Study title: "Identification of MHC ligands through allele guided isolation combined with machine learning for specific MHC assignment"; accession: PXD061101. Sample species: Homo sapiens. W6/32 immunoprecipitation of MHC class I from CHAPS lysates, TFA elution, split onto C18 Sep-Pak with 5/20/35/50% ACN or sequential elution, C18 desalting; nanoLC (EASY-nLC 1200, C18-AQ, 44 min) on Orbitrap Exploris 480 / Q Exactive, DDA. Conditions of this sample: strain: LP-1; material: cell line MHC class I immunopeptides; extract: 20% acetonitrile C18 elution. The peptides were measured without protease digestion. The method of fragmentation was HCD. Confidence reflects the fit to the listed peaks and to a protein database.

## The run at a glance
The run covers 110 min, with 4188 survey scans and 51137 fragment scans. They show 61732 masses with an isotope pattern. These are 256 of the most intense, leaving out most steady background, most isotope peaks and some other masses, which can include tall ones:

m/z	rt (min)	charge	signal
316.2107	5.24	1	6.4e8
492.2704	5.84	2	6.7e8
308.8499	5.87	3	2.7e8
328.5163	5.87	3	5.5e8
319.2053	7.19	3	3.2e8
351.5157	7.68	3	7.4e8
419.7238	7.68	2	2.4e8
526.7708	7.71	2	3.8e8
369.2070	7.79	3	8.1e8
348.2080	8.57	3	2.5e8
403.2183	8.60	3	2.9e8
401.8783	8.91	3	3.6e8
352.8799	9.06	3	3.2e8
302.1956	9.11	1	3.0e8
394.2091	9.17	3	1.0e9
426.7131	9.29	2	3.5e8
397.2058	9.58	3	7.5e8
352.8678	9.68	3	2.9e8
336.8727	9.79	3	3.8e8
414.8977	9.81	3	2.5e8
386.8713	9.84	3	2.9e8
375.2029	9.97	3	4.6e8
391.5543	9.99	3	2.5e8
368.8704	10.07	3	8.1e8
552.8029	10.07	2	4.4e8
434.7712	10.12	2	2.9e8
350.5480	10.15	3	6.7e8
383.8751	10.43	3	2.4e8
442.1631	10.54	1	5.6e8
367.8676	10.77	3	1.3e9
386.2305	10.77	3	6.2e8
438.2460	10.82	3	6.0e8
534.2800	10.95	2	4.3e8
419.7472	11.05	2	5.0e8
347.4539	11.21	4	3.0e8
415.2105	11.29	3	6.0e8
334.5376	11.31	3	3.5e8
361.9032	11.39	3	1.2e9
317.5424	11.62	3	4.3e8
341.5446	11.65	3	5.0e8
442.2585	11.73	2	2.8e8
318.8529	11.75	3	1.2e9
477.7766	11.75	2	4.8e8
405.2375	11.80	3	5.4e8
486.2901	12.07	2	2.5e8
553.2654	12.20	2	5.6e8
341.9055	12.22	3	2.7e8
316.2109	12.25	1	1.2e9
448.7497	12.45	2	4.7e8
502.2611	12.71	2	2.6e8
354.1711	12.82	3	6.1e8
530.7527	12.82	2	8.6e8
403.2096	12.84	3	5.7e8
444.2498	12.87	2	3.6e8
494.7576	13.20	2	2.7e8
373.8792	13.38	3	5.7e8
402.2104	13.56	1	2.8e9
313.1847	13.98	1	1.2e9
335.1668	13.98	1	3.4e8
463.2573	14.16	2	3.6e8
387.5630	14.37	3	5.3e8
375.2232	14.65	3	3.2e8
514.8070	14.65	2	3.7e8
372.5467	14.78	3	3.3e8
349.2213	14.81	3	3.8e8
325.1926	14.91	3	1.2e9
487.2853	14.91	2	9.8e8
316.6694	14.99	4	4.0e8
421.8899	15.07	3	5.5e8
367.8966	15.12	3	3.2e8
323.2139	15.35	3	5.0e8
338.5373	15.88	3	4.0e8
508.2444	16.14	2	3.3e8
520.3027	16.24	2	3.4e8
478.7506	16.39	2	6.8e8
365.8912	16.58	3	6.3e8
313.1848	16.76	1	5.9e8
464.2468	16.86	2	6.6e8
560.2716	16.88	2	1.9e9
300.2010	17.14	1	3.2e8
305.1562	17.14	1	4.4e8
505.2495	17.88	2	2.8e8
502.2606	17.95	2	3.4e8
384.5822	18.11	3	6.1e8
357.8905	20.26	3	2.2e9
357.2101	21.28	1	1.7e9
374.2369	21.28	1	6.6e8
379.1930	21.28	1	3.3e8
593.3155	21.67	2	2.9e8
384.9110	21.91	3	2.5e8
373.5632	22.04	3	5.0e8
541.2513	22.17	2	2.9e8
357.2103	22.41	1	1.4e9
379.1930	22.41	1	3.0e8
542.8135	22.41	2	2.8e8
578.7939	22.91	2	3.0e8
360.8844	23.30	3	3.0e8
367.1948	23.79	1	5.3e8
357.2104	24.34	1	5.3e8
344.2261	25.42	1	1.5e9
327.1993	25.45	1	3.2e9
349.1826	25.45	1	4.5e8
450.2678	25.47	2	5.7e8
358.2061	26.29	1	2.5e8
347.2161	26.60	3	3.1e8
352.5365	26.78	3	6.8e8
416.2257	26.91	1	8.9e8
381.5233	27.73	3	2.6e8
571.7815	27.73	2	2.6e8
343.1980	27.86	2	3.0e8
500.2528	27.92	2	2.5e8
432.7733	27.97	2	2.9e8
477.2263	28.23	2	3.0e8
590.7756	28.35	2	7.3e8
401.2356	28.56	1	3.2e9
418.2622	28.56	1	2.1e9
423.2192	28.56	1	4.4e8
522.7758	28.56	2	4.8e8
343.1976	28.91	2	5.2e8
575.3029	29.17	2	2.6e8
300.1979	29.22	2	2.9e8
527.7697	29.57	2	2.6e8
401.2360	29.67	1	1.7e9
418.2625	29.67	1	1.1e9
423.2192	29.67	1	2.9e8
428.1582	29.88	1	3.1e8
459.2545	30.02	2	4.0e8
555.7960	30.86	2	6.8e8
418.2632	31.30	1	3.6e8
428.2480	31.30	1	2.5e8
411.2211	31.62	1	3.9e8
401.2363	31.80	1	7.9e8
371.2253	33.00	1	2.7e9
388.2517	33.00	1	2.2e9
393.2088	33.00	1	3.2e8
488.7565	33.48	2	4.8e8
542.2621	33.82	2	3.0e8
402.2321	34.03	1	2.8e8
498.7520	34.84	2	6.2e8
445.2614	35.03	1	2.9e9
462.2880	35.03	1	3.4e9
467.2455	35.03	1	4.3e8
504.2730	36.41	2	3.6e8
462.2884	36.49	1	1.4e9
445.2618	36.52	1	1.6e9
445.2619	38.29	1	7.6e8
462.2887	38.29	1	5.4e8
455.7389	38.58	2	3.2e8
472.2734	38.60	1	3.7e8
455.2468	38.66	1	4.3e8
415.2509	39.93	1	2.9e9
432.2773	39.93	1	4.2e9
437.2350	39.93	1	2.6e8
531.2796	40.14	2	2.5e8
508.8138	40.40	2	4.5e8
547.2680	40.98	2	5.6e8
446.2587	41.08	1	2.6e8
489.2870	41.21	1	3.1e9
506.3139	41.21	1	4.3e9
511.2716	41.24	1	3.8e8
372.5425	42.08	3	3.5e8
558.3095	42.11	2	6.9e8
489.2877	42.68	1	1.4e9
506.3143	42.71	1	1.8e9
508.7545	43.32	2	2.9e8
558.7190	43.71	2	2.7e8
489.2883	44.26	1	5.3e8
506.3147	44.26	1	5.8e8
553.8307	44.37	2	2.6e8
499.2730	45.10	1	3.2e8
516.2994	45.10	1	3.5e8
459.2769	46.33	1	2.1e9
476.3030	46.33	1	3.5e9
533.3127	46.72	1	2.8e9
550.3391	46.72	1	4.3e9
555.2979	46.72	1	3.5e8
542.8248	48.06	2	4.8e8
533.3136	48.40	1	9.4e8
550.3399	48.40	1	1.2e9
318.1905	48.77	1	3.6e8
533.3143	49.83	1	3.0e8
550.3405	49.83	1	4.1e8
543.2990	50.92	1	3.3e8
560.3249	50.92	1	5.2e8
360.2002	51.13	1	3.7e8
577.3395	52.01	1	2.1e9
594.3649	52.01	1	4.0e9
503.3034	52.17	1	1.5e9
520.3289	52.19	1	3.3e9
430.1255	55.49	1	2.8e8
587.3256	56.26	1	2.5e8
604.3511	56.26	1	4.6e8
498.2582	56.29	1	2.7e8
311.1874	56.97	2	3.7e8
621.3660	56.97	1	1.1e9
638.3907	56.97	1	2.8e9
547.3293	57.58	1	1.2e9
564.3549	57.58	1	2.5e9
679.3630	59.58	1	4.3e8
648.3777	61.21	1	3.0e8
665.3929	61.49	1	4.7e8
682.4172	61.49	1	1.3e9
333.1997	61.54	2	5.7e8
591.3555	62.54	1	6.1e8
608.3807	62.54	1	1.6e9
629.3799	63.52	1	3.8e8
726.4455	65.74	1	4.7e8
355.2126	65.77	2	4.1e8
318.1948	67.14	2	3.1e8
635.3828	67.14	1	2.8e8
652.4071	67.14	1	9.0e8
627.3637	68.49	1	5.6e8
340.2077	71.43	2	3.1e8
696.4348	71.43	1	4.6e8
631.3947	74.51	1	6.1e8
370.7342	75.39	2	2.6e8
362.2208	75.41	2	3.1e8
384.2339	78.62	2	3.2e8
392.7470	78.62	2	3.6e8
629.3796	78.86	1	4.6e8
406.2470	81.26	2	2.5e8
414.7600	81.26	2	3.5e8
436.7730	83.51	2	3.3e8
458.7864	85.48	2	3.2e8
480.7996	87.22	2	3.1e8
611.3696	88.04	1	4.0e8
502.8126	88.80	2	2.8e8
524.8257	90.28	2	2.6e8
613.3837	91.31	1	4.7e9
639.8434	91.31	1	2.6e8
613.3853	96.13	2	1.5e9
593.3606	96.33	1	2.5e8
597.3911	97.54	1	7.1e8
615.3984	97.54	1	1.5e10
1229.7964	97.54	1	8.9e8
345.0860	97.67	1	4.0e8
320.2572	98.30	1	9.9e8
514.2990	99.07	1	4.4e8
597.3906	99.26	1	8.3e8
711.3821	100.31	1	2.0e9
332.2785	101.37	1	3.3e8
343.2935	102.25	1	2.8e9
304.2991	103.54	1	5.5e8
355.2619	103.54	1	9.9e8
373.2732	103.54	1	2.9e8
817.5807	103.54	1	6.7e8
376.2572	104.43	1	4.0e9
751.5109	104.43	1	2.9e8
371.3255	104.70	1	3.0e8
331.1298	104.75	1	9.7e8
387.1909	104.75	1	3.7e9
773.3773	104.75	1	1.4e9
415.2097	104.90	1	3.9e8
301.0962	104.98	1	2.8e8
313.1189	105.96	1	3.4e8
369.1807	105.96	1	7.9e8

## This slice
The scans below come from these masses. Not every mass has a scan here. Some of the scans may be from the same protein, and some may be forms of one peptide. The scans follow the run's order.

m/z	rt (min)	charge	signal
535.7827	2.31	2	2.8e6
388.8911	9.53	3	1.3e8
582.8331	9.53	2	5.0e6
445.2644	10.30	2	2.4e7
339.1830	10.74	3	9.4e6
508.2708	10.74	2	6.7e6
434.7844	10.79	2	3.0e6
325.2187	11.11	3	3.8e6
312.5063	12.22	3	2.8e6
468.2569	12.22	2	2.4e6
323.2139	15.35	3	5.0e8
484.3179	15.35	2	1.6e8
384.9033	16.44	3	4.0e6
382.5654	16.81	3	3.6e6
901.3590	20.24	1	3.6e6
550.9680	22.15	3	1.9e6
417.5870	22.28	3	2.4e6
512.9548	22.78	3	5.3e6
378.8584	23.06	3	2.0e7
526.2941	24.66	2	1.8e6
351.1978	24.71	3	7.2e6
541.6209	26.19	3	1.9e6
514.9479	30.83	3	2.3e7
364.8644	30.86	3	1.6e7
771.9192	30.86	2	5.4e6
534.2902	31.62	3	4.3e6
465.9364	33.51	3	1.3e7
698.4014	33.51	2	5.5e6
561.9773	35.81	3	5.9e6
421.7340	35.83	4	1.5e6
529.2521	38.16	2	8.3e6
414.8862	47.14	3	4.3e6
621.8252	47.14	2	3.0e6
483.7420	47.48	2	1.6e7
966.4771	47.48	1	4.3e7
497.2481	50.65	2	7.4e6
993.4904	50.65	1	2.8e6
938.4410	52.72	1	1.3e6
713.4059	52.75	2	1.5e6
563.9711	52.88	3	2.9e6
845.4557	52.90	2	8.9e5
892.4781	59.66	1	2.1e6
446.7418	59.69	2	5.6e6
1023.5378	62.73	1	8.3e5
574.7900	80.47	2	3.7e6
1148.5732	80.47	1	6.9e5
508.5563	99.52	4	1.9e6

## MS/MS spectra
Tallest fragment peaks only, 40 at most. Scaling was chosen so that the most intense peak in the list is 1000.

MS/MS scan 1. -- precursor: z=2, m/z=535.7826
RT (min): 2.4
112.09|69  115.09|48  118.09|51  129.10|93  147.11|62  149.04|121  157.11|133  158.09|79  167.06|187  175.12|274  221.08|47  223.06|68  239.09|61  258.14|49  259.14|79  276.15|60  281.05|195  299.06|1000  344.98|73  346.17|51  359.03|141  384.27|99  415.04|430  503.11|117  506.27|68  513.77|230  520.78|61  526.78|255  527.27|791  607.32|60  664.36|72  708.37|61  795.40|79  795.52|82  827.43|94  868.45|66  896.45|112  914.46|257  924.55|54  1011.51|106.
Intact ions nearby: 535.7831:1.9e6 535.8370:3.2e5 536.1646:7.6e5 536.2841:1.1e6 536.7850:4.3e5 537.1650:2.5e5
Assignment: RSYVTTSTR
Certainty: 0.99
Other contenders: none in contention
Source protein: Vimentin (VIM, P08670)
Fragment ions:
| m/z | ion |
|---|---|
| 527.27 | precursor-NH3++ |
| 175.12 | y(1) |
| 914.46 | y(8) |
| 526.78 | precursor-H2O++ |
| 157.11 | y(1)-H2O |
| 896.45 | b(8) |
| 827.43 | y(7) |
| 158.09 | y(1)-NH3 |
| 795.40 | b(7) |
| 259.14 | y(2)-NH3 |
| 664.36 | y(6) |
| 112.09 | imm(R-NH3) |
| 506.27 | b(4) |
| 868.45 | a(8) |
| 708.37 | b(6) |
| 607.32 | b(5) |
| 346.17 | y(3)-NH3 |

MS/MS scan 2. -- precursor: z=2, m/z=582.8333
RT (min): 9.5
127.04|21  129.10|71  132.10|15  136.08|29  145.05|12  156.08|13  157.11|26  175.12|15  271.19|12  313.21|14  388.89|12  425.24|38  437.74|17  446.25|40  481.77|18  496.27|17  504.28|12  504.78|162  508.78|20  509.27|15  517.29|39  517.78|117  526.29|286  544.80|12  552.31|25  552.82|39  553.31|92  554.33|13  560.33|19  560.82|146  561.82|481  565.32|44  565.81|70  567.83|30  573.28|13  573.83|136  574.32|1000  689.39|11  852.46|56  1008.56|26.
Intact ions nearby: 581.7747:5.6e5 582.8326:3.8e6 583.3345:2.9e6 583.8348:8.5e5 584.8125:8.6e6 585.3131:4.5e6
Assignment: RRYSATRAAL
Certainty: 0.99
Other contenders: none in contention
Source protein: Nesprin-3 (SYNE3, Q6ZMZ3)
Fragment ions:
| m/z | ion |
|---|---|
| 574.32 | precursor-NH3++ |
| 504.78 | y(9)++ |
| 573.83 | precursor-H2O++ |
| 852.46 | y(8) |
| 446.25 | b(7)++ |
| 517.29 | b(9)++ |
| 136.08 | imm(Y) |
| 1008.56 | y(9) |
| 508.78 | b(9)-NH3++ |
| 481.77 | b(8)++ |
| 437.74 | b(7)-NH3++ |
| 496.27 | y(9)-NH3++ |
| 132.10 | y(1) |
| 313.21 | b(2) |
| 689.39 | y(7) |

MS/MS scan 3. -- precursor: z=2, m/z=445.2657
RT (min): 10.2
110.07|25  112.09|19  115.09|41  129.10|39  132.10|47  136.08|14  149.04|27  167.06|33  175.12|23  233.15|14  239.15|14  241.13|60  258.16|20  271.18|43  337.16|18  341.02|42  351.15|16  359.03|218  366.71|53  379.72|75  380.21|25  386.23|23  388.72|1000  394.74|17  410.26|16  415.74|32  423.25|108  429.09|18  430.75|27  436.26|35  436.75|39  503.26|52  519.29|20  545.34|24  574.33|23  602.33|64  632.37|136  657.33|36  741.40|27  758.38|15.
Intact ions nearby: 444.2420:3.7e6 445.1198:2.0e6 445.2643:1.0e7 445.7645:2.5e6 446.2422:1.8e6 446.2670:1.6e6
Assignment: TRSSAVRL
Certainty: 0.99
Other contenders: none in contention
Source protein: Vimentin (VIM, P08670)
Fragment ions:
| m/z | ion |
|---|---|
| 632.37 | y(6) |
| 379.72 | b(7)++ |
| 602.33 | b(6) |
| 241.13 | b(2)-NH3 |
| 503.26 | b(5) |
| 132.10 | y(1) |
| 271.18 | y(2)-NH3 |
| 436.75 | precursor-NH3++ |
| 436.26 | precursor-H2O++ |
| 741.40 | b(7)-NH3 |
| 545.34 | y(5) |
| 386.23 | y(7)-NH3++ |
| 574.33 | a(6) |
| 258.16 | b(2) |
| 112.09 | imm(R-NH3) |
| 394.74 | y(7)++ |

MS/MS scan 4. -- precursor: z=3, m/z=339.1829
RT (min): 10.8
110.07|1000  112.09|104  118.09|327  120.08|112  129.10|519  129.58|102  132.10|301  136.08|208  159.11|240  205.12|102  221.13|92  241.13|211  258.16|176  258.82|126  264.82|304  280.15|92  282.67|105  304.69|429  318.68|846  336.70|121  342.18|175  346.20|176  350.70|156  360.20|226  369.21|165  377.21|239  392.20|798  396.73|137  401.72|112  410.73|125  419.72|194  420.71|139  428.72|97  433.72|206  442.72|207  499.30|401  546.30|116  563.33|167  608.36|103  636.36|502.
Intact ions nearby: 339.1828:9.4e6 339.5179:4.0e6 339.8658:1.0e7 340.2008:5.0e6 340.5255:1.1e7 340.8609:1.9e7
Assignment: TRLQHM[+15.9949]TL
Certainty: 0.98
Other contenders: none in contention
Source protein: N-acylneuraminate-9-phosphatase (NANP, Q8TBE9)
Fragment ions:
| m/z | ion |
|---|---|
| 110.07 | imm(H) |
| 318.68 | b(5)++ |
| 392.20 | b(6)++ |
| 636.36 | b(5) |
| 499.30 | b(4) |
| 132.10 | y(1) |
| 241.13 | b(2)-NH3 |
| 442.72 | b(7)++ |
| 433.72 | b(7)-H2O++ |
| 258.16 | b(2) |
| 112.09 | imm(R-NH3) |
| 608.36 | a(5) |
| 129.58 | b(2)++ |

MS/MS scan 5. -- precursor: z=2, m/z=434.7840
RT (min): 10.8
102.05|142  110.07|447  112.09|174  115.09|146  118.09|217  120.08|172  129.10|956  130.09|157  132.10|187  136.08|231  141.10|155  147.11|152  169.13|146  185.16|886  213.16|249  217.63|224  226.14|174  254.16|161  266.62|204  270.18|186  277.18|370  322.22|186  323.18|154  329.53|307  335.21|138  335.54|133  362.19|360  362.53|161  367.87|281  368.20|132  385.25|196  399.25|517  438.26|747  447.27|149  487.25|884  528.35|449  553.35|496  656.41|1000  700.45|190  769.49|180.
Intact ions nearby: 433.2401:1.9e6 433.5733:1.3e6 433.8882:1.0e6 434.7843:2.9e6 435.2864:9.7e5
Assignment: VLGAPVKGK
Certainty: 0.99
Other contenders: none in contention
Source protein: Probable ATP-dependent RNA helicase DDX56 (DDX56, Q9NY93)
Fragment ions:
| m/z | ion |
|---|---|
| 656.41 | y(7) |
| 129.10 | y(1)-H2O |
| 185.16 | a(2) |
| 528.35 | y(5) |
| 213.16 | b(2) |
| 385.25 | y(8)++ |
| 270.18 | b(3) |
| 769.49 | y(8) |
| 130.09 | y(1)-NH3 |
| 147.11 | y(1) |

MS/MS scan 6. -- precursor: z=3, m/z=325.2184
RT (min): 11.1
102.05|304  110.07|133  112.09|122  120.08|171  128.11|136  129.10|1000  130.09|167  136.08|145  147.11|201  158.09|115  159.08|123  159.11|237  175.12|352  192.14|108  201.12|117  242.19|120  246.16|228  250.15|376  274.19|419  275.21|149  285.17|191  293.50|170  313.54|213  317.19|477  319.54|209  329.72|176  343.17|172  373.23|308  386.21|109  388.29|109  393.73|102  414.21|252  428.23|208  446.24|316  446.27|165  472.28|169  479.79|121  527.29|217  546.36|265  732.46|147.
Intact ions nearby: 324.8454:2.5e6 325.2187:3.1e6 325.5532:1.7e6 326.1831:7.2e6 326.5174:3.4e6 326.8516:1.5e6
Assignment: KLSVGTLKK
Certainty: 0.95
Other contenders: KLSEKLKK - 0.05
Source protein: Pseudouridylate synthase RPUSD4, mitochondrial (RPUSD4, Q96CM3)
Fragment ions (top candidate):
| m/z | ion |
|---|---|
| 129.10 | y(1)-H2O |
| 546.36 | y(5) |
| 319.54 | precursor-NH3+++ |
| 147.11 | y(1) |
| 285.17 | b(6)-NH3++ |
| 130.09 | y(1)-NH3 |
| 275.21 | y(2) |
| 732.46 | y(7) |
| 242.19 | b(2) |
| 388.29 | y(3) |

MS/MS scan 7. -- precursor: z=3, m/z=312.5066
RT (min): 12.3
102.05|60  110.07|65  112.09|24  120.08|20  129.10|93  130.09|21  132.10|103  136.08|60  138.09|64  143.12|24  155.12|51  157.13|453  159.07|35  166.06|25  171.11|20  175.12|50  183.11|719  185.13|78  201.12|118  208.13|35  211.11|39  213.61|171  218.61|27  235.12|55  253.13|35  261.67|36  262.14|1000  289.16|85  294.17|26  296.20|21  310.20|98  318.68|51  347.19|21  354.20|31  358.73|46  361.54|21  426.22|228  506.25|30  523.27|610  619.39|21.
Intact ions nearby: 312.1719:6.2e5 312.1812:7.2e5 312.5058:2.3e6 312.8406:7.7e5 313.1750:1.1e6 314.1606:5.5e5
Assignment: EVAIPHNR
Certainty: 0.99
Other contenders: none in contention
Source protein: Kinesin-like protein KIF18A (KIF18A, Q8NI77)
Fragment ions:
| m/z | ion |
|---|---|
| 262.14 | y(4)++ |
| 523.27 | y(4) |
| 157.13 | internal AI-CO |
| 426.22 | y(3) |
| 213.61 | y(3)++ |
| 201.12 | a(2) |
| 289.16 | y(2) |
| 185.13 | internal AI |
| 110.07 | imm(H) |
| 102.05 | a(1) |
| 235.12 | internal PH |
| 318.68 | y(5)++ |
| 175.12 | y(1) |
| 211.11 | b(2)-H2O |
| 354.20 | y(6)++ |
| 506.25 | y(4)-NH3 |
| 143.12 | internal VA-CO |
| 112.09 | imm(R-NH3) |
| 171.11 | internal VA |

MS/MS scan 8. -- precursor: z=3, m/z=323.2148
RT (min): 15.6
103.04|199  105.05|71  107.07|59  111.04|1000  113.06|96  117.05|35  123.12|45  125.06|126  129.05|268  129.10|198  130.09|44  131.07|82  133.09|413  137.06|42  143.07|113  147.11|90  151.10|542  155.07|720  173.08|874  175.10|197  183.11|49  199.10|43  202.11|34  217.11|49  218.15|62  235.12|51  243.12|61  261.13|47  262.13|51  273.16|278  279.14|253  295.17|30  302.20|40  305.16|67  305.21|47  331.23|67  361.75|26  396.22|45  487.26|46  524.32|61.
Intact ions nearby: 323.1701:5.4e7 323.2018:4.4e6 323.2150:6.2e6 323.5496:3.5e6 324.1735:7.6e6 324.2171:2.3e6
Assignment: [-17.0265]-QVKGKILAK
Certainty: 0.90
Other contenders: none in contention
Source protein: Large ribosomal subunit protein eL21 (RPL21, P46778)
Fragment ions:
| m/z | ion |
|---|---|
| 129.10 | y(1)-H2O |
| 147.11 | y(1) |
| 331.23 | y(3) |
| 218.15 | y(2) |
| 524.32 | b(5) |
| 183.11 | a(2) |
| 396.22 | b(4) |
| 130.09 | y(1)-NH3 |

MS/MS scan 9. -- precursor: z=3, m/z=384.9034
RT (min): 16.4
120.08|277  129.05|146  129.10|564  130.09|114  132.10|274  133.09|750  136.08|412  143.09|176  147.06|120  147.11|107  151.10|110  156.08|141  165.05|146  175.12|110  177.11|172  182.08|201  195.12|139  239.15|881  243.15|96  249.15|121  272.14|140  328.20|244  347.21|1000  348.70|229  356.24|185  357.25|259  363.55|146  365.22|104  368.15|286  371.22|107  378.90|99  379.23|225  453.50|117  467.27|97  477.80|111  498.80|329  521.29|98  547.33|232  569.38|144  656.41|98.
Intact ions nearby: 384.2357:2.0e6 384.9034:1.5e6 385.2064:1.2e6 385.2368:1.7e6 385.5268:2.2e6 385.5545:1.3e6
Assignment: RPSRSPLRAL
Certainty: 0.90
Other contenders: none in contention
Source protein: IGF-like family receptor 1 (IGFLR1, Q9H665)
Fragment ions:
| m/z | ion |
|---|---|
| 498.80 | y(9)++ |
| 132.10 | y(1) |
| 379.23 | precursor-NH3+++ |
| 569.38 | y(5) |
| 249.15 | b(4)++ |
| 378.90 | precursor-H2O+++ |
| 656.41 | y(6) |
| 467.27 | b(8)-NH3++ |

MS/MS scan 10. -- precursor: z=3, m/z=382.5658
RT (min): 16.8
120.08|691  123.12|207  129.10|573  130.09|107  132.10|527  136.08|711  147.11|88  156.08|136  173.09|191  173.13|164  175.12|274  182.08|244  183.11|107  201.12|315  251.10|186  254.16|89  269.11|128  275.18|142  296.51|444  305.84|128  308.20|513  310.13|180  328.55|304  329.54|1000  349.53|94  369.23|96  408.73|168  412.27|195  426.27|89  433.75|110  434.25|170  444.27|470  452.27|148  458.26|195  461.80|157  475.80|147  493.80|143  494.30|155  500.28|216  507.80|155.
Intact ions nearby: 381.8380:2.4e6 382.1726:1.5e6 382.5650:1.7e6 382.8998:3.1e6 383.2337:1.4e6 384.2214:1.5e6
Assignment: RLRDKM[+15.9949]VVL
Certainty: 0.70
Other contenders: none in contention
Source protein: Sprouty-related, EVH1 domain-containing protein 1 (SPRED1, Q7Z699), if the peptide is right
Fragment ions:
| m/z | ion |
|---|---|
| 132.10 | y(1) |
| 458.26 | b(7)++ |
| 408.73 | b(6)++ |
| 507.80 | b(8)++ |

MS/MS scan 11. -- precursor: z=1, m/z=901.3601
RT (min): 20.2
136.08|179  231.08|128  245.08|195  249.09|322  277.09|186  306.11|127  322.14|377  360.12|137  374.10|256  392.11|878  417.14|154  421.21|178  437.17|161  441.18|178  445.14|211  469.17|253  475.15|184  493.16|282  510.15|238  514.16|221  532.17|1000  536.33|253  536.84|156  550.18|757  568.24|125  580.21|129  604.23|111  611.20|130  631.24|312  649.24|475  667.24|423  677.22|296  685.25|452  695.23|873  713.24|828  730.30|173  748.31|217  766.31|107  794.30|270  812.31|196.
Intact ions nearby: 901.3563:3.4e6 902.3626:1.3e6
Assignment: DEM[+15.9949]TGYVA
Certainty: 0.99
Other contenders: none in contention
Source protein: Mitogen-activated protein kinase 14 (MAPK14, Q16539)
Fragment ions:
| m/z | ion |
|---|---|
| 532.17 | b(5)-H2O |
| 392.11 | b(3) |
| 695.23 | b(6)-H2O |
| 713.24 | b(6) |
| 550.18 | b(5) |
| 649.24 | b(6)-CH4SO |
| 685.25 | a(6) |
| 322.14 | internal TGY |
| 249.09 | internal M[+15.9949]T |
| 493.16 | b(4) |
| 794.30 | b(7)-H2O |
| 469.17 | internal M[+15.9949]TGY |
| 748.31 | b(7)-CH4SO |
| 812.31 | b(7) |
| 245.08 | b(2) |
| 277.09 | internal EM[+15.9949] |
| 475.15 | b(4)-H2O |
| 136.08 | imm(Y) |
| 421.21 | internal TGYV |
| 231.08 | internal M[+15.9949]T-H2O |
| 306.11 | internal M[+15.9949]TG |

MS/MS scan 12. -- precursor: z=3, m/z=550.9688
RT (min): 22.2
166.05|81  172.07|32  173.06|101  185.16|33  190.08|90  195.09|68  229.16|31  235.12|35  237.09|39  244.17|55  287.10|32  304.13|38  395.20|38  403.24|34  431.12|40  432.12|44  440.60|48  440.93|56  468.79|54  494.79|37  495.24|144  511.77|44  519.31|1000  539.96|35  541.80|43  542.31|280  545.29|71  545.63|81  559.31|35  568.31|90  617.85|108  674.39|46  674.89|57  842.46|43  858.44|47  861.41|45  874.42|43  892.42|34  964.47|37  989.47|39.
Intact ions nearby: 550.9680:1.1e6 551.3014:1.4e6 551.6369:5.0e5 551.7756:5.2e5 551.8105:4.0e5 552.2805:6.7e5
Assignment: HGTVKAENGKLVINGN
Certainty: 0.90
Other contenders: none in contention
Source protein: Glyceraldehyde-3-phosphate dehydrogenase (GAPDH, P04406)
Fragment ions:
| m/z | ion |
|---|---|
| 617.85 | b(12)++ |
| 173.06 | y(2)-NH3 |
| 568.31 | b(11)++ |
| 190.08 | y(2) |
| 545.63 | precursor-NH3+++ 13C |
| 545.29 | precursor-NH3+++ |
| 195.09 | b(2) |
| 674.89 | b(13)++ 13C |
| 674.39 | b(13)++ |
| 511.77 | b(10)++ |
| 304.13 | y(3) |
| 395.20 | b(4) |
| 559.31 | b(11)-H2O++ |
| 172.07 | y(2)-H2O |
| 287.10 | y(3)-NH3 |

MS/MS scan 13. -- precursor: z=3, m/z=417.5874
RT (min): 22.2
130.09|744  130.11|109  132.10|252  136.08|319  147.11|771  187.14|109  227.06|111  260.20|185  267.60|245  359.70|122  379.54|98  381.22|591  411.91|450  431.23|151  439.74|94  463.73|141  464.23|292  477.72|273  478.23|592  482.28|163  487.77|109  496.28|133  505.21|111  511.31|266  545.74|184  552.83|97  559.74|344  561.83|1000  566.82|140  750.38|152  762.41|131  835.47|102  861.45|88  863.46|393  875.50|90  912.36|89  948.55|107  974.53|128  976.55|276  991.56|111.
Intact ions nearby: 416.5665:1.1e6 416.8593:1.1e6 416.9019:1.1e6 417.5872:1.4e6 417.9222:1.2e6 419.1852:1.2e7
Assignment: KTLERSYLLK
Certainty: 0.99
Other contenders: none in contention
Source protein: Ribonucleoside-diphosphate reductase large subunit (RRM1, P23921)
Fragment ions:
| m/z | ion |
|---|---|
| 561.83 | y(9)++ |
| 147.11 | y(1) |
| 130.09 | y(1)-NH3 |
| 411.91 | precursor-NH3+++ |
| 136.08 | imm(Y) |
| 511.31 | y(8)++ |
| 260.20 | y(2) |
| 431.23 | b(7)-NH3++ |
| 496.28 | b(8)++ |
| 974.53 | b(8)-NH3 |
| 991.56 | b(8) |
| 187.14 | y(3)++ |
| 487.77 | b(8)-NH3++ |
| 552.83 | b(9)++ |
| 439.74 | b(7)++ |
| 861.45 | b(7)-NH3 |

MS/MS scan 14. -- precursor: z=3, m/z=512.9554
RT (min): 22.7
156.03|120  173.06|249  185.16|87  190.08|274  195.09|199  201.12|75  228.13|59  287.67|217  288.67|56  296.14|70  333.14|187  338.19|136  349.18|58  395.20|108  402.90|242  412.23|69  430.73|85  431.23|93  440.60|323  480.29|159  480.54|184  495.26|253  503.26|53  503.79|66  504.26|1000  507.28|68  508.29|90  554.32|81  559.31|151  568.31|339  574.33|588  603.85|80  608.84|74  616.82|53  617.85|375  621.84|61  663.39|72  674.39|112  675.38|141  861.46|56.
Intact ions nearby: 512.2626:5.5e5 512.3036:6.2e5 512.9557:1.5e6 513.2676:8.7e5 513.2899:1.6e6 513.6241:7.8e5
Relative to scan 12, this peptide measures about 114.04 Da lighter. The peaks in common include that scan's b(2), b(4), b(11)++, b(12)++ and b(13)++. Moved by the same mass: that scan's y(3) to 190.08 (y(2) here).
Assignment: HGTVKAENGKLVING
Certainty: 0.90
Other contenders: none in contention
Source protein: Glyceraldehyde-3-phosphate dehydrogenase (GAPDH, P04406)
Fragment ions:
| m/z | ion |
|---|---|
| 617.85 | b(12)++ |
| 568.31 | b(11)++ |
| 190.08 | y(2) |
| 173.06 | y(2)-NH3 |
| 195.09 | b(2) |
| 559.31 | b(11)-H2O++ |
| 674.39 | b(13)++ |
| 395.20 | b(4) |
| 608.84 | b(12)-H2O++ |
| 296.14 | b(3) |
| 507.28 | precursor-NH3+++ |
| 288.67 | b(6)-H2O++ |
| 503.26 | b(10)-NH3++ |

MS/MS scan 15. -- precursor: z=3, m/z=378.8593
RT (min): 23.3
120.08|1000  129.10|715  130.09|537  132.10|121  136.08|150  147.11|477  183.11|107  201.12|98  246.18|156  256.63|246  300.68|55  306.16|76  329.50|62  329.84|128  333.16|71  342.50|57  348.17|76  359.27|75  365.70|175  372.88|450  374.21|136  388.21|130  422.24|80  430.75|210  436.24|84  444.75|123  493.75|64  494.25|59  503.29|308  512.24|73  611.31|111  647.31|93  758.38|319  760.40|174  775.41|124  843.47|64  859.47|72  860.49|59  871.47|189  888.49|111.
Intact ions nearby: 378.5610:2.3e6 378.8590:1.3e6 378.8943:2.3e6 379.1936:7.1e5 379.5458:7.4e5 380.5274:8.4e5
Assignment: no reliable match

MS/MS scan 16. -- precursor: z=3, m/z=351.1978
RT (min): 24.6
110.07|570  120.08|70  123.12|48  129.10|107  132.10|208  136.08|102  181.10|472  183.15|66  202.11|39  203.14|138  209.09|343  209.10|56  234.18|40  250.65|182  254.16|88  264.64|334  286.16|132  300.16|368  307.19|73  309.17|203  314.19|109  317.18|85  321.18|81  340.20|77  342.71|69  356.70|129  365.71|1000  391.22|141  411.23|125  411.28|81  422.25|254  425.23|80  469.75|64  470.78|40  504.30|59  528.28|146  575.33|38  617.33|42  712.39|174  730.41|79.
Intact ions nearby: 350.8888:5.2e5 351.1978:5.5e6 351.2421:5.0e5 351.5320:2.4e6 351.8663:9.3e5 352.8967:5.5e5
Assignment: [-17.0265]-QPLPRHHAL
Certainty: 0.99
Other contenders: none in contention
Source protein: Plexin-B1 (PLXNB1, O43157)
Fragment ions:
| m/z | ion |
|---|---|
| 365.71 | y(6)++ |
| 110.07 | imm(H) |
| 181.10 | a(2) |
| 209.09 | b(2) |
| 422.25 | y(7)++ |
| 132.10 | y(1) |
| 712.39 | b(6) |
| 528.28 | internal PRHH |
| 391.22 | internal PRH |
| 203.14 | y(2) |
| 314.19 | y(8)+++ |
| 254.16 | internal PR |
| 317.18 | y(5)++ |
| 425.23 | b(7)++ |
| 730.41 | y(6) |
| 340.20 | y(3) |
| 504.30 | internal LPRH |
| 209.10 | internal HA |
| 470.78 | y(8)++ |
| 575.33 | b(5) |

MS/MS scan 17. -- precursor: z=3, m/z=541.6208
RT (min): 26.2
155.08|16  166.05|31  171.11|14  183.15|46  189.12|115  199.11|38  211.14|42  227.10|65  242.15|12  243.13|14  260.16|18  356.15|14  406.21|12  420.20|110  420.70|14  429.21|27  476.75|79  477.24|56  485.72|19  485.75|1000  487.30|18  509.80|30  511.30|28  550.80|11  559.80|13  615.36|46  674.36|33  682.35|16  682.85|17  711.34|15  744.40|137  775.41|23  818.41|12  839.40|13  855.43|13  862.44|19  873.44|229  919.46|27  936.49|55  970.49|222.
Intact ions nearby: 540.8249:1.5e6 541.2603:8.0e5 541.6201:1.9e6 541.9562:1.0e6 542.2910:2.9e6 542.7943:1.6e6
Assignment: SPRAVYTSGKASSAAGL
Certainty: 0.99
Other contenders: none in contention
Source protein: DNA replication licensing factor MCM6 (MCM6, Q14566)
Fragment ions:
| m/z | ion |
|---|---|
| 189.12 | y(2) |
| 674.36 | b(6) |
| 511.30 | b(5) |
| 919.46 | b(9) |
| 775.41 | b(7) |
| 862.44 | b(8) |
| 260.16 | y(3) |
| 682.85 | b(14)++ 13C |
| 682.35 | b(14)++ |
| 171.11 | y(2)-H2O |
| 559.80 | b(11)++ |
| 242.15 | y(3)-H2O |
| 550.80 | b(11)-H2O++ |

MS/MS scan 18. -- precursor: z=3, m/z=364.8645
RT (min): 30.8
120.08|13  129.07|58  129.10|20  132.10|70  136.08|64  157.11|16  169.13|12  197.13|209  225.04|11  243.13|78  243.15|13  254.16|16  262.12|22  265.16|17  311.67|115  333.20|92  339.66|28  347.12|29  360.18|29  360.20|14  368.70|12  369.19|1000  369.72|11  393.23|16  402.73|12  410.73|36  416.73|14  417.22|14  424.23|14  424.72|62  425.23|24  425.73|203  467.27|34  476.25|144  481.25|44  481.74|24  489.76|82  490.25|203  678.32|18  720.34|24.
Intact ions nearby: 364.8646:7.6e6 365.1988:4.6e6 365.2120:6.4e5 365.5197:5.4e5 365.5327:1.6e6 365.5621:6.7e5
Assignment: no peptide assigned

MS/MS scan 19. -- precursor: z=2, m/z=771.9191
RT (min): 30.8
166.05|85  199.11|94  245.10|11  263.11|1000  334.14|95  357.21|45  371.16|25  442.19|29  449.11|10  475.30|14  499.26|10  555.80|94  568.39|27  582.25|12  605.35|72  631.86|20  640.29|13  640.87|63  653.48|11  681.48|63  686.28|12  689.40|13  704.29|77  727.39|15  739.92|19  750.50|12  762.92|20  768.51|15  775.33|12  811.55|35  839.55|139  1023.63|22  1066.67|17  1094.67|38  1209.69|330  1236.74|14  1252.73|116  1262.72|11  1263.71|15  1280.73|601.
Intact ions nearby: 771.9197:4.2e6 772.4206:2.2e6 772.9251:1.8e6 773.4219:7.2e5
Assignment: AKRVIISAPSADAPM[+15.9949]
Certainty: 0.99
Other contenders: none in contention
Source protein: Glyceraldehyde-3-phosphate dehydrogenase (GAPDH, P04406)
Fragment ions:
| m/z | ion |
|---|---|
| 263.11 | y(2) |
| 1280.73 | b(13) |
| 1209.69 | b(12) |
| 839.55 | b(8) |
| 1252.73 | a(13) |
| 334.14 | y(3) |
| 199.11 | y(2)-CH4SO |
| 166.05 | y(1) |
| 704.29 | y(7) |
| 605.35 | b(12)++ |
| 681.48 | b(6) |
| 640.87 | b(13)++ |
| 1094.67 | b(11) |
| 811.55 | a(8) |
| 442.19 | internal PSADA |
| 568.39 | b(5) |
| 371.16 | internal PSAD |
| 1023.63 | b(10) |
| 762.92 | precursor-H2O++ |
| 631.86 | b(13)-H2O++ |
| 739.92 | precursor-CH4SO++ |
| 1066.67 | a(11) |
| 768.51 | b(7) |
| 1263.71 | b(13)-NH3 |
| 689.40 | b(14)++ |
| 640.29 | y(7)-CH4SO |
| 686.28 | y(7)-H2O |
| 750.50 | b(7)-H2O |
| 775.33 | y(8) |
| 245.10 | y(2)-H2O |
| 653.48 | a(6) |
| 1262.72 | b(13)-H2O |

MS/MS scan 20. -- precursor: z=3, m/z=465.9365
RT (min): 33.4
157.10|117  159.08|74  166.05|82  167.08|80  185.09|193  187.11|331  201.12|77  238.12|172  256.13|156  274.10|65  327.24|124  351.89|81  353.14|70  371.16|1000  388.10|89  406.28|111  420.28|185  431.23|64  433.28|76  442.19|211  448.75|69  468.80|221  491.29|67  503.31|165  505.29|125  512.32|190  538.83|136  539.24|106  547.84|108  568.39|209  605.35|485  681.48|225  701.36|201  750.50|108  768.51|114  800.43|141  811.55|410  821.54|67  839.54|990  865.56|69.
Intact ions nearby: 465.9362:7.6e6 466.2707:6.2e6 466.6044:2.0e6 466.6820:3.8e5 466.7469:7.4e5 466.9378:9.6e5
Against scan 19, the neutral mass is about 147.04 Da lighter. Recurring here: scan 19's b(5), b(6), b(7), b(8) and b(12)++. Shifted by that mass: that scan's y(3) to 187.11 (y(2) here).
Assignment: AKRVIISAPSADAP
Certainty: 0.99
Other contenders: none in contention
Source protein: Glyceraldehyde-3-phosphate dehydrogenase (GAPDH, P04406)
Fragment ions:
| m/z | ion |
|---|---|
| 371.16 | internal PSAD |
| 839.54 | b(8) |
| 605.35 | b(12)++ |
| 811.55 | a(8) |
| 187.11 | y(2) |
| 681.48 | b(6) |
| 468.80 | b(9)++ |
| 442.19 | y(5)-H2O |
| 568.39 | b(5) |
| 185.09 | internal PS |
| 512.32 | b(10)++ |
| 420.28 | b(8)++ |
| 238.12 | internal SAP-H2O |
| 503.31 | b(10)-H2O++ |
| 256.13 | internal SAP |
| 538.83 | b(11)-H2O++ |
| 157.10 | internal PS-CO |
| 768.51 | b(7) |
| 547.84 | b(11)++ |
| 750.50 | b(7)-H2O |
| 539.24 | y(6)-H2O |
| 167.08 | internal PS-H2O |
| 201.12 | internal IS |
| 159.08 | internal SA |
| 821.54 | b(8)-H2O |
| 274.10 | internal SAD |

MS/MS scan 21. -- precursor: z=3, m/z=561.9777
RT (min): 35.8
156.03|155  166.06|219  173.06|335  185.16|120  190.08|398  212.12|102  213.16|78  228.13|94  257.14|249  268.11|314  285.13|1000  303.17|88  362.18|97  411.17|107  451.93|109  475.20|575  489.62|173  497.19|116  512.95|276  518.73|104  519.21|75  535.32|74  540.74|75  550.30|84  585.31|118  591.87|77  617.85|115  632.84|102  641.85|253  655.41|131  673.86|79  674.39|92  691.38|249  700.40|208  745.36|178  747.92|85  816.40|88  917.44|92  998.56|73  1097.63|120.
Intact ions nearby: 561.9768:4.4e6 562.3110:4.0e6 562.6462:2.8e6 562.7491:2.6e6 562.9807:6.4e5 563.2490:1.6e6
Against scan 14, the neutral mass is about 147.07 Da heavier. The peaks in common include that scan's y(2). Shifted by that mass, divided by the ion's charge: scan 14's b(11)++ to 641.85 (b(12)++ here), b(12)++ to 691.38 (b(13)++ here), b(13)++ to 747.92 (b(14)++ here).
Assignment: FHGTVKAENGKLVING
Certainty: 0.90
Other contenders: none in contention
Source protein: Glyceraldehyde-3-phosphate dehydrogenase (GAPDH, P04406)
Fragment ions:
| m/z | ion |
|---|---|
| 285.13 | b(2) |
| 190.08 | y(2) |
| 173.06 | y(2)-NH3 |
| 512.95 | y(15)+++ |
| 641.85 | b(12)++ |
| 257.14 | a(2) |
| 691.38 | b(13)++ |
| 700.40 | y(14)++ |
| 185.16 | internal LV-CO |
| 585.31 | b(11)++ |
| 632.84 | b(12)-H2O++ |
| 228.13 | internal IN |
| 303.17 | y(3) |
| 747.92 | b(14)++ |
| 213.16 | internal LV |

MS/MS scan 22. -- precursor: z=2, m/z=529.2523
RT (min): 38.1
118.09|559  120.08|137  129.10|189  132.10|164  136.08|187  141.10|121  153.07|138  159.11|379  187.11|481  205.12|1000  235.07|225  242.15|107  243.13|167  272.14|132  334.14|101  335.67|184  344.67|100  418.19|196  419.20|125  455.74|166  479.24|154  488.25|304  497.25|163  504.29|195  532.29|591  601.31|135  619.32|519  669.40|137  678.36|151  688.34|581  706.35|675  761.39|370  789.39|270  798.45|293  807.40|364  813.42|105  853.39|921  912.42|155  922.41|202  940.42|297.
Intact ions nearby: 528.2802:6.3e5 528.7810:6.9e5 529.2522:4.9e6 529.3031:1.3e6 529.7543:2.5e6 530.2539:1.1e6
Assignment: DRFLSSM[+15.9949]SV
Certainty: 0.99
Other contenders: none in contention
Source protein: Cyclin-A2 (CCNA2, P20248)
Fragment ions:
| m/z | ion |
|---|---|
| 205.12 | y(2) |
| 853.39 | b(7) |
| 706.35 | b(6) |
| 532.29 | b(4) |
| 688.34 | b(6)-H2O |
| 118.09 | y(1) |
| 619.32 | b(5) |
| 187.11 | y(2)-H2O |
| 940.42 | b(8) |
| 789.39 | b(7)-CH4SO |
| 235.07 | internal SM[+15.9949] |
| 922.41 | b(8)-H2O |
| 418.19 | b(7)-H2O++ |
| 504.29 | a(4) |
| 912.42 | a(8) |
| 678.36 | a(6) |
| 120.08 | imm(F) |
| 601.31 | b(5)-H2O |
| 272.14 | b(2) |
| 419.20 | b(3) |
| 334.14 | y(3)-H2O |
| 344.67 | b(6)-H2O++ |

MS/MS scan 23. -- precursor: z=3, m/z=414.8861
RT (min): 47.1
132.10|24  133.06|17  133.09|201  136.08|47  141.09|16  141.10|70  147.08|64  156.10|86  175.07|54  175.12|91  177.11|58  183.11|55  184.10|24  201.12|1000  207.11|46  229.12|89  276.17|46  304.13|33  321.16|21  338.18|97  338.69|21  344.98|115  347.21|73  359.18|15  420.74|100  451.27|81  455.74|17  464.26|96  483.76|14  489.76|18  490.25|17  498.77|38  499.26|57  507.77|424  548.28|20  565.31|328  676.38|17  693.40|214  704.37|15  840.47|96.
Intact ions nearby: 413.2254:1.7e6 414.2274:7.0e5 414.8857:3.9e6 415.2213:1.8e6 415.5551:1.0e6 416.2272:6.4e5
Assignment: DISSFKNIYR
Certainty: 0.99
Other contenders: none in contention
Source protein: DCN1-like protein 5 (DCUN1D5, Q9BTE7)
Fragment ions:
| m/z | ion |
|---|---|
| 201.12 | a(2) |
| 507.77 | y(8)++ |
| 565.31 | y(4) |
| 693.40 | y(5) |
| 420.74 | y(6)++ |
| 338.18 | y(2) |
| 464.26 | y(7)++ |
| 840.47 | y(6) |
| 175.12 | y(1) |
| 229.12 | b(2) |
| 451.27 | y(3) |
| 347.21 | y(5)++ |
| 147.08 | internal SS-CO |
| 499.26 | y(8)-NH3++ |
| 175.07 | internal SS |
| 136.08 | imm(Y) |
| 276.17 | internal FK |
| 498.77 | y(8)-H2O++ |
| 321.16 | y(2)-NH3 |
| 338.69 | y(5)-NH3++ |
| 548.28 | y(4)-NH3 |
| 455.74 | y(7)-NH3++ |
| 676.38 | y(5)-NH3 |

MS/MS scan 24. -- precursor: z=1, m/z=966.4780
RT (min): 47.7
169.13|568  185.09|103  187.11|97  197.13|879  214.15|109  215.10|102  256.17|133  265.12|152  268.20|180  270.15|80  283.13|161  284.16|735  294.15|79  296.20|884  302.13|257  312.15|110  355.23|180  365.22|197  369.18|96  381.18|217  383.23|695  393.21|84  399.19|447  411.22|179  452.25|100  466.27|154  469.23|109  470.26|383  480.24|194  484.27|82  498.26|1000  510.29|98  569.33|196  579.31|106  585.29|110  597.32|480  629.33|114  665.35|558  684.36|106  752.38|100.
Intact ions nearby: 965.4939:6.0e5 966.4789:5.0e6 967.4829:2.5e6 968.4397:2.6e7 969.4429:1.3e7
Assignment: DVSPVVSTY
Certainty: 0.99
Other contenders: none in contention
Source protein: MAP7 domain-containing protein 3 (MAP7D3, Q8IWC1)
Fragment ions:
| m/z | ion |
|---|---|
| 498.26 | b(5) |
| 296.20 | internal PVV |
| 284.16 | internal VSP |
| 383.23 | internal VSPV |
| 665.35 | y(6) |
| 597.32 | b(6) |
| 399.19 | b(4) |
| 470.26 | a(5) |
| 302.13 | b(3) |
| 381.18 | b(4)-H2O |
| 569.33 | a(6) |
| 480.24 | b(5)-H2O |
| 283.13 | y(2) |
| 265.12 | y(2)-H2O |
| 469.23 | y(4) |
| 579.31 | b(6)-H2O |
| 684.36 | b(7) |
| 215.10 | b(2) |
| 752.38 | y(7) |
| 187.11 | a(2) |
| 484.27 | internal PVVST |

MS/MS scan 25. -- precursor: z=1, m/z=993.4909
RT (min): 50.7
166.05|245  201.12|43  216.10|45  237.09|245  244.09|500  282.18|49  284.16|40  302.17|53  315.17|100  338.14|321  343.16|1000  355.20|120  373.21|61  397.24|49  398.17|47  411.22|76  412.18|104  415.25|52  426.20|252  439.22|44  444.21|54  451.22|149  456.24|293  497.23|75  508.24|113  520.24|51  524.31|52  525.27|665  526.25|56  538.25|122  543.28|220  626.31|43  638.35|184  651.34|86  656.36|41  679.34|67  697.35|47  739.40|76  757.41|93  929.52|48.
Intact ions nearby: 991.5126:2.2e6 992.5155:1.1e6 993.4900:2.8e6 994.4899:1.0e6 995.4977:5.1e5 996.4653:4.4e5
Assignment: NEVLSITAM[+15.9949]
Certainty: 0.99
Other contenders: none in contention
Source protein: ATP-dependent RNA helicase DHX15 (DHX15, O43143)
Fragment ions:
| m/z | ion |
|---|---|
| 343.16 | b(3) |
| 525.27 | b(5)-H2O |
| 244.09 | b(2) |
| 338.14 | y(3) |
| 456.24 | b(4) |
| 166.05 | y(1) |
| 237.09 | y(2) |
| 543.28 | b(5) |
| 638.35 | b(6)-H2O |
| 451.22 | y(4) |
| 538.25 | y(5) |
| 315.17 | a(3) |
| 757.41 | b(7) |
| 651.34 | y(6) |
| 739.40 | b(7)-H2O |
| 373.21 | internal SITA |
| 526.25 | b(5)-NH3 |
| 302.17 | internal SIT |
| 415.25 | internal LSIT |
| 520.24 | y(5)-H2O |
| 216.10 | a(2) |
| 439.22 | b(4)-NH3 |
| 201.12 | internal LS |
| 656.36 | b(6) |
| 284.16 | internal SIT-H2O |

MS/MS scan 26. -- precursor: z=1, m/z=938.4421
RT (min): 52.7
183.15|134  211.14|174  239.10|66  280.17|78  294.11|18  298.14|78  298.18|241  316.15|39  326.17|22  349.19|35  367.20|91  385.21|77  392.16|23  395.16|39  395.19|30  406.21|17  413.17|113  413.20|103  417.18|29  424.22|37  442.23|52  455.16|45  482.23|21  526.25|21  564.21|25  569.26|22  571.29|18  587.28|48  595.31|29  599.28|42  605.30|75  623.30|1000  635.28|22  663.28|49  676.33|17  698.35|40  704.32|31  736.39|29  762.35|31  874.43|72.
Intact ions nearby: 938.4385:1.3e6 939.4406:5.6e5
Assignment: DSIPLSSGY
Certainty: 0.99
Other contenders: none in contention
Source protein: Lysine-specific demethylase 4C (KDM4C, Q9H3R0)
Fragment ions:
| m/z | ion |
|---|---|
| 623.30 | y(6) |
| 298.18 | internal SIP |
| 211.14 | internal IP |
| 183.15 | internal IP-CO |
| 413.17 | y(4) |
| 413.20 | b(4) |
| 280.17 | internal SIP-H2O |
| 385.21 | a(4) |
| 605.30 | y(6)-H2O |
| 239.10 | y(2) |
| 442.23 | internal PLSSG |
| 316.15 | b(3) |
| 395.16 | y(4)-H2O |
| 395.19 | b(4)-H2O |
| 736.39 | y(7) |
| 595.31 | b(6)-H2O |
| 526.25 | y(5) |

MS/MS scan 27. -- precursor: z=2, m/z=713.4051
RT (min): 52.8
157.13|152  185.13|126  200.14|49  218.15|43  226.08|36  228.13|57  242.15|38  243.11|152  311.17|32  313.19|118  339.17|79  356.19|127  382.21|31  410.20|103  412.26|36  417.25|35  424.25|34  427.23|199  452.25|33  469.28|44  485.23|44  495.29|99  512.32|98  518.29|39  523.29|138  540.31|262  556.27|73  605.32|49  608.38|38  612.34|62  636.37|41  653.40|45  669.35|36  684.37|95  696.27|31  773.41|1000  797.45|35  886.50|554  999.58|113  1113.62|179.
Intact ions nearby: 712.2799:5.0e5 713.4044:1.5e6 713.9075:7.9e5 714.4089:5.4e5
Assignment: ALQNIIPASTGAAKA
Certainty: 0.99
Other contenders: none in contention
Source protein: Glyceraldehyde-3-phosphate dehydrogenase (GAPDH, P04406)
Fragment ions:
| m/z | ion |
|---|---|
| 773.41 | y(9) |
| 886.50 | y(10) |
| 540.31 | b(5) |
| 427.23 | b(4) |
| 1113.62 | y(12) |
| 243.11 | internal QN |
| 157.13 | a(2) |
| 523.29 | b(5)-NH3 |
| 356.19 | internal LQN |
| 185.13 | b(2) |
| 313.19 | b(3) |
| 999.58 | y(11) |
| 410.20 | b(4)-NH3 |
| 512.32 | a(5) |
| 612.34 | y(13)-H2O++ |
| 228.13 | internal NI |
| 605.32 | y(7) |
| 200.14 | y(2)-H2O |
| 653.40 | b(6) |
| 469.28 | internal LQNI |
| 485.23 | internal PASTGA |
| 218.15 | y(2) |
| 636.37 | b(6)-NH3 |
| 518.29 | y(6) |
| 242.15 | internal LQ |
| 417.25 | y(5) |

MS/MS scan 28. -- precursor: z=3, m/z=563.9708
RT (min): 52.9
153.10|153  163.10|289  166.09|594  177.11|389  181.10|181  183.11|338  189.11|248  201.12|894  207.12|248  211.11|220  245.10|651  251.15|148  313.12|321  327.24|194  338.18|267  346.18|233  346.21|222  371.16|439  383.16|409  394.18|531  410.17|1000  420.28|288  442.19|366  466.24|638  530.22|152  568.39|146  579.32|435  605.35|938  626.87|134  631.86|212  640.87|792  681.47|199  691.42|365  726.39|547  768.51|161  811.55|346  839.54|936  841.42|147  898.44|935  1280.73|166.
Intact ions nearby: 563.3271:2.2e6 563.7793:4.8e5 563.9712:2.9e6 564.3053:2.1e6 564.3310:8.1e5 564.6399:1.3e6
Against scan 19, the neutral mass is about 147.07 Da heavier. Shared peaks include scan 19's b(5), b(6), b(7), b(8), b(12)++, b(13) and b(13)++. Shifted by that mass: scan 19's y(1) to 313.12 (y(2) here), y(2) to 410.17 (y(3) here).
Assignment: AKRVIISAPSADAPM[+15.9949]F
Certainty: 0.99
Other contenders: none in contention
Source protein: Glyceraldehyde-3-phosphate dehydrogenase (GAPDH, P04406)
Fragment ions:
| m/z | ion |
|---|---|
| 410.17 | y(3) |
| 605.35 | b(12)++ |
| 839.54 | b(8) |
| 640.87 | b(13)++ |
| 166.09 | y(1) |
| 371.16 | internal PSAD |
| 442.19 | internal PSADA |
| 811.55 | a(8) |
| 183.11 | b(2)-NH3 |
| 313.12 | y(2) |
| 420.28 | b(8)++ |
| 346.18 | y(3)-CH4SO |
| 631.86 | b(13)-H2O++ |
| 681.47 | b(6) |
| 1280.73 | b(13) |
| 768.51 | b(7) |
| 568.39 | b(5) |

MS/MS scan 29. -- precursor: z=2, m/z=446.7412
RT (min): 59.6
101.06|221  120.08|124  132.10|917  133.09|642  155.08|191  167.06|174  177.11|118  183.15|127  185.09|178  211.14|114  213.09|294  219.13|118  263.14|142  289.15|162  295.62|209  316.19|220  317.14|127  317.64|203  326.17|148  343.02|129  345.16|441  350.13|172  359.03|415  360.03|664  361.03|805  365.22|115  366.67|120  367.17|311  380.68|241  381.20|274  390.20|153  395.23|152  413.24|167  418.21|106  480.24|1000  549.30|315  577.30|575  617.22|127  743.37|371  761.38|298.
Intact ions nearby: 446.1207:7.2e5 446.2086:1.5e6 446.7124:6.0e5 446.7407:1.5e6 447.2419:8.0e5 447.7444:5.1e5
Assignment: LPDPGPPSL
Certainty: 0.99
Other contenders: none in contention
Source protein: Interferon regulatory factor 3 (IRF3, Q14653)
Fragment ions:
| m/z | ion |
|---|---|
| 480.24 | b(5) |
| 132.10 | y(1) |
| 577.30 | b(6) |
| 743.37 | b(8)-H2O |
| 549.30 | y(6)-H2O |
| 761.38 | b(8) |
| 316.19 | y(3) |
| 413.24 | y(4) |
| 395.23 | y(4)-H2O |
| 326.17 | b(3) |
| 183.15 | a(2) |
| 219.13 | y(2) |
| 211.14 | b(2) |

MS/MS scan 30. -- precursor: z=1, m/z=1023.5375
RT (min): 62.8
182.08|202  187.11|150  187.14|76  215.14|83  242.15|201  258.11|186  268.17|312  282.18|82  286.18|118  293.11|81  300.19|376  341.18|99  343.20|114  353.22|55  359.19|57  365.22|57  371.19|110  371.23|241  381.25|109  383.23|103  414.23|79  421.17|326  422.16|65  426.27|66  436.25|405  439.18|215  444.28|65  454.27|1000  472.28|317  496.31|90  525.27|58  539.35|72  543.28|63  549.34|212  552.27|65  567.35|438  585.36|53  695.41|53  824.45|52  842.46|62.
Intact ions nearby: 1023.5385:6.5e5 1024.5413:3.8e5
Assignment: SVIATIQEY
Certainty: 0.99
Other contenders: none in contention
Source protein: Nesprin-3 (SYNE3, Q6ZMZ3)
Fragment ions:
| m/z | ion |
|---|---|
| 454.27 | b(5)-H2O |
| 567.35 | b(6)-H2O |
| 300.19 | b(3) |
| 421.17 | y(3)-H2O |
| 472.28 | b(5) |
| 268.17 | internal IAT-H2O |
| 371.23 | b(4) |
| 439.18 | y(3) |
| 182.08 | y(1) |
| 242.15 | internal IQ |
| 258.11 | internal QE |
| 187.11 | b(2) |
| 286.18 | internal IAT |
| 343.20 | internal TIQ |
| 371.19 | internal IQE |
| 215.14 | internal TI |
| 293.11 | y(2)-H2O |
| 414.23 | internal ATIQ |
| 187.14 | internal TI-CO |
| 444.28 | a(5) |
| 552.27 | y(4) |
| 842.46 | b(8) |
| 353.22 | b(4)-H2O |
| 585.36 | b(6) |
| 695.41 | b(7)-H2O |
| 824.45 | b(8)-H2O |

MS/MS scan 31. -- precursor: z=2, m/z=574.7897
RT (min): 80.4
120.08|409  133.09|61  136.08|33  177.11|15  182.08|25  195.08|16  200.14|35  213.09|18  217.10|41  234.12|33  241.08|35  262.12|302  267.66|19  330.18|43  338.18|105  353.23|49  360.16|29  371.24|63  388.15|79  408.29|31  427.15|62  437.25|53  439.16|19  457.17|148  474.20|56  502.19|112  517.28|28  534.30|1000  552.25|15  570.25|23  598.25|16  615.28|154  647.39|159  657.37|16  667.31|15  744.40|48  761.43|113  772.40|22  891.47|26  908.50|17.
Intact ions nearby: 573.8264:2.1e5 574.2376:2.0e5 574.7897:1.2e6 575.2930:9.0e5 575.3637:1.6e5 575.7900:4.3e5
Assignment: [-17.0265]-QEFNLPVRY
Certainty: 0.99
Other contenders: none in contention
Source protein: Mannose-1-phosphate guanylyltransferase regulatory subunit alpha (GMPPA, Q96IJ6)
Fragment ions:
| m/z | ion |
|---|---|
| 534.30 | y(4) |
| 120.08 | imm(F) |
| 262.12 | internal FN |
| 647.39 | y(5) |
| 615.28 | b(5) |
| 761.43 | y(6) |
| 502.19 | b(4) |
| 338.18 | y(2) |
| 388.15 | b(3) |
| 474.20 | a(4) |
| 437.25 | y(3) |
| 353.23 | internal PVR |
| 744.40 | y(6)-NH3 |
| 241.08 | b(2) |
| 136.08 | imm(Y) |
| 234.12 | internal FN-CO |
| 360.16 | a(3) |
| 517.28 | y(4)-NH3 |
| 891.47 | y(7)-NH3 |
| 182.08 | y(1) |
| 267.66 | y(4)++ |
| 213.09 | a(2) |
| 908.50 | y(7) |
| 598.25 | b(5)-NH3 |

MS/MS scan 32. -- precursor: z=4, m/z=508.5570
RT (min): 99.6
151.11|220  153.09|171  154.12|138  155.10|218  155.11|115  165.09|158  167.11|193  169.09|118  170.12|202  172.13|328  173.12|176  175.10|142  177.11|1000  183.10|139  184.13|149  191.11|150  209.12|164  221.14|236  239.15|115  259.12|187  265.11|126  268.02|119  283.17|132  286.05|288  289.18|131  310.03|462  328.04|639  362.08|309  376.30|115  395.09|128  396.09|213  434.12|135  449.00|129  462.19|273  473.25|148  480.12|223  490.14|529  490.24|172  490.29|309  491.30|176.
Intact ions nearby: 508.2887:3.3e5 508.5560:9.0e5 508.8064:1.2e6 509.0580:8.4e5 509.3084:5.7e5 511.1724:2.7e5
Assignment: none found

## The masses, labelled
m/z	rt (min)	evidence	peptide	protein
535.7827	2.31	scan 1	RSYVTTSTR	VIM
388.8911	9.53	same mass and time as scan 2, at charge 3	RRYSATRAAL	SYNE3
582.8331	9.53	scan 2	RRYSATRAAL	SYNE3
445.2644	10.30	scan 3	TRSSAVRL	VIM
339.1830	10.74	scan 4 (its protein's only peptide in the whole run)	TRLQHM[+15.9949]TL	NANP (rests on one peptide)
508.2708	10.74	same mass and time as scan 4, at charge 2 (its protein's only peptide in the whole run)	TRLQHM[+15.9949]TL	NANP (rests on one peptide)
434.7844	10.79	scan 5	VLGAPVKGK	DDX56
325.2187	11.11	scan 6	KLSVGTLKK	RPUSD4
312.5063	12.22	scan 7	EVAIPHNR	KIF18A
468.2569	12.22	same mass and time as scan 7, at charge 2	EVAIPHNR	KIF18A
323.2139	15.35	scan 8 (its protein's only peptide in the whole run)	[-17.0265]-QVKGKILAK	RPL21 (rests on one peptide)
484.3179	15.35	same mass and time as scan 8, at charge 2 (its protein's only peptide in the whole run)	[-17.0265]-QVKGKILAK	RPL21 (rests on one peptide)
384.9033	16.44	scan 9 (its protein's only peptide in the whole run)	RPSRSPLRAL	IGFLR1 (rests on one peptide)
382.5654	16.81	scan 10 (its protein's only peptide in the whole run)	RLRDKM[+15.9949]VVL (uncertain)	SPRED1, if the peptide is right (rests on one peptide)
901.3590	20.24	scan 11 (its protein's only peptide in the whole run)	DEM[+15.9949]TGYVA	MAPK14 (rests on one peptide)
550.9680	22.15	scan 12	HGTVKAENGKLVINGN	GAPDH
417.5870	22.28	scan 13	KTLERSYLLK	RRM1
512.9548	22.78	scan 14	HGTVKAENGKLVING	GAPDH
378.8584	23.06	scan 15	unassigned	-
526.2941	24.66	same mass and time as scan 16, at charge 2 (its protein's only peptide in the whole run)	[-17.0265]-QPLPRHHAL	PLXNB1 (rests on one peptide)
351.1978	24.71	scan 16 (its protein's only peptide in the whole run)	[-17.0265]-QPLPRHHAL	PLXNB1 (rests on one peptide)
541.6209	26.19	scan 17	SPRAVYTSGKASSAAGL	MCM6
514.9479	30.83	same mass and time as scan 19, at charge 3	AKRVIISAPSADAPM[+15.9949]	GAPDH
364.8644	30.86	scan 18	unassigned	-
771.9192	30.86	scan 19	AKRVIISAPSADAPM[+15.9949]	GAPDH
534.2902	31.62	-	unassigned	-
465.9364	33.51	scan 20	AKRVIISAPSADAP	GAPDH
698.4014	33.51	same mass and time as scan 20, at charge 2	AKRVIISAPSADAP	GAPDH
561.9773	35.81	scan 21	FHGTVKAENGKLVING	GAPDH
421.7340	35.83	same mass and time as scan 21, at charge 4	FHGTVKAENGKLVING	GAPDH
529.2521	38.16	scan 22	DRFLSSM[+15.9949]SV	CCNA2
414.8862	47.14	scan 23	DISSFKNIYR	DCUN1D5
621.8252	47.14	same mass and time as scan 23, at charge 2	DISSFKNIYR	DCUN1D5
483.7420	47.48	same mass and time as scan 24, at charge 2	DVSPVVSTY	MAP7D3
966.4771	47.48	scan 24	DVSPVVSTY	MAP7D3
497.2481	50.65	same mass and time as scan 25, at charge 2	NEVLSITAM[+15.9949]	DHX15
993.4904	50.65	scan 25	NEVLSITAM[+15.9949]	DHX15
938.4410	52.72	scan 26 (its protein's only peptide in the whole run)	DSIPLSSGY	KDM4C (rests on one peptide)
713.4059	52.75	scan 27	ALQNIIPASTGAAKA	GAPDH
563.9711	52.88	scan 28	AKRVIISAPSADAPM[+15.9949]F	GAPDH
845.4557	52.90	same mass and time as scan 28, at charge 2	AKRVIISAPSADAPM[+15.9949]F	GAPDH
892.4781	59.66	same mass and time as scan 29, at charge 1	LPDPGPPSL	IRF3
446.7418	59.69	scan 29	LPDPGPPSL	IRF3
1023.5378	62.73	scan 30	SVIATIQEY	SYNE3
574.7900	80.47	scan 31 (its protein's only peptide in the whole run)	[-17.0265]-QEFNLPVRY	GMPPA (rests on one peptide)
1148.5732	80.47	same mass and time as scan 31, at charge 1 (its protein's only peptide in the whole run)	[-17.0265]-QEFNLPVRY	GMPPA (rests on one peptide)
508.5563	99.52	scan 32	unassigned	-

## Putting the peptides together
- Scans 1 and 3: 2 peptides of Vimentin (VIM, P08670). These scans cover residues 28-36 and 63-70 of its 466 residues.
- Scans 2 and 30: 2 peptides of Nesprin-3 (SYNE3, Q6ZMZ3). These scans cover residues 376-385 and 415-423 of its 975 residues.
- Scans 12, 14, 19, 20, 21, 27 and 28: 7 peptides of Glyceraldehyde-3-phosphate dehydrogenase (GAPDH, P04406). These scans cover residues 56-72, 116-131 and 202-216 of its 335 residues.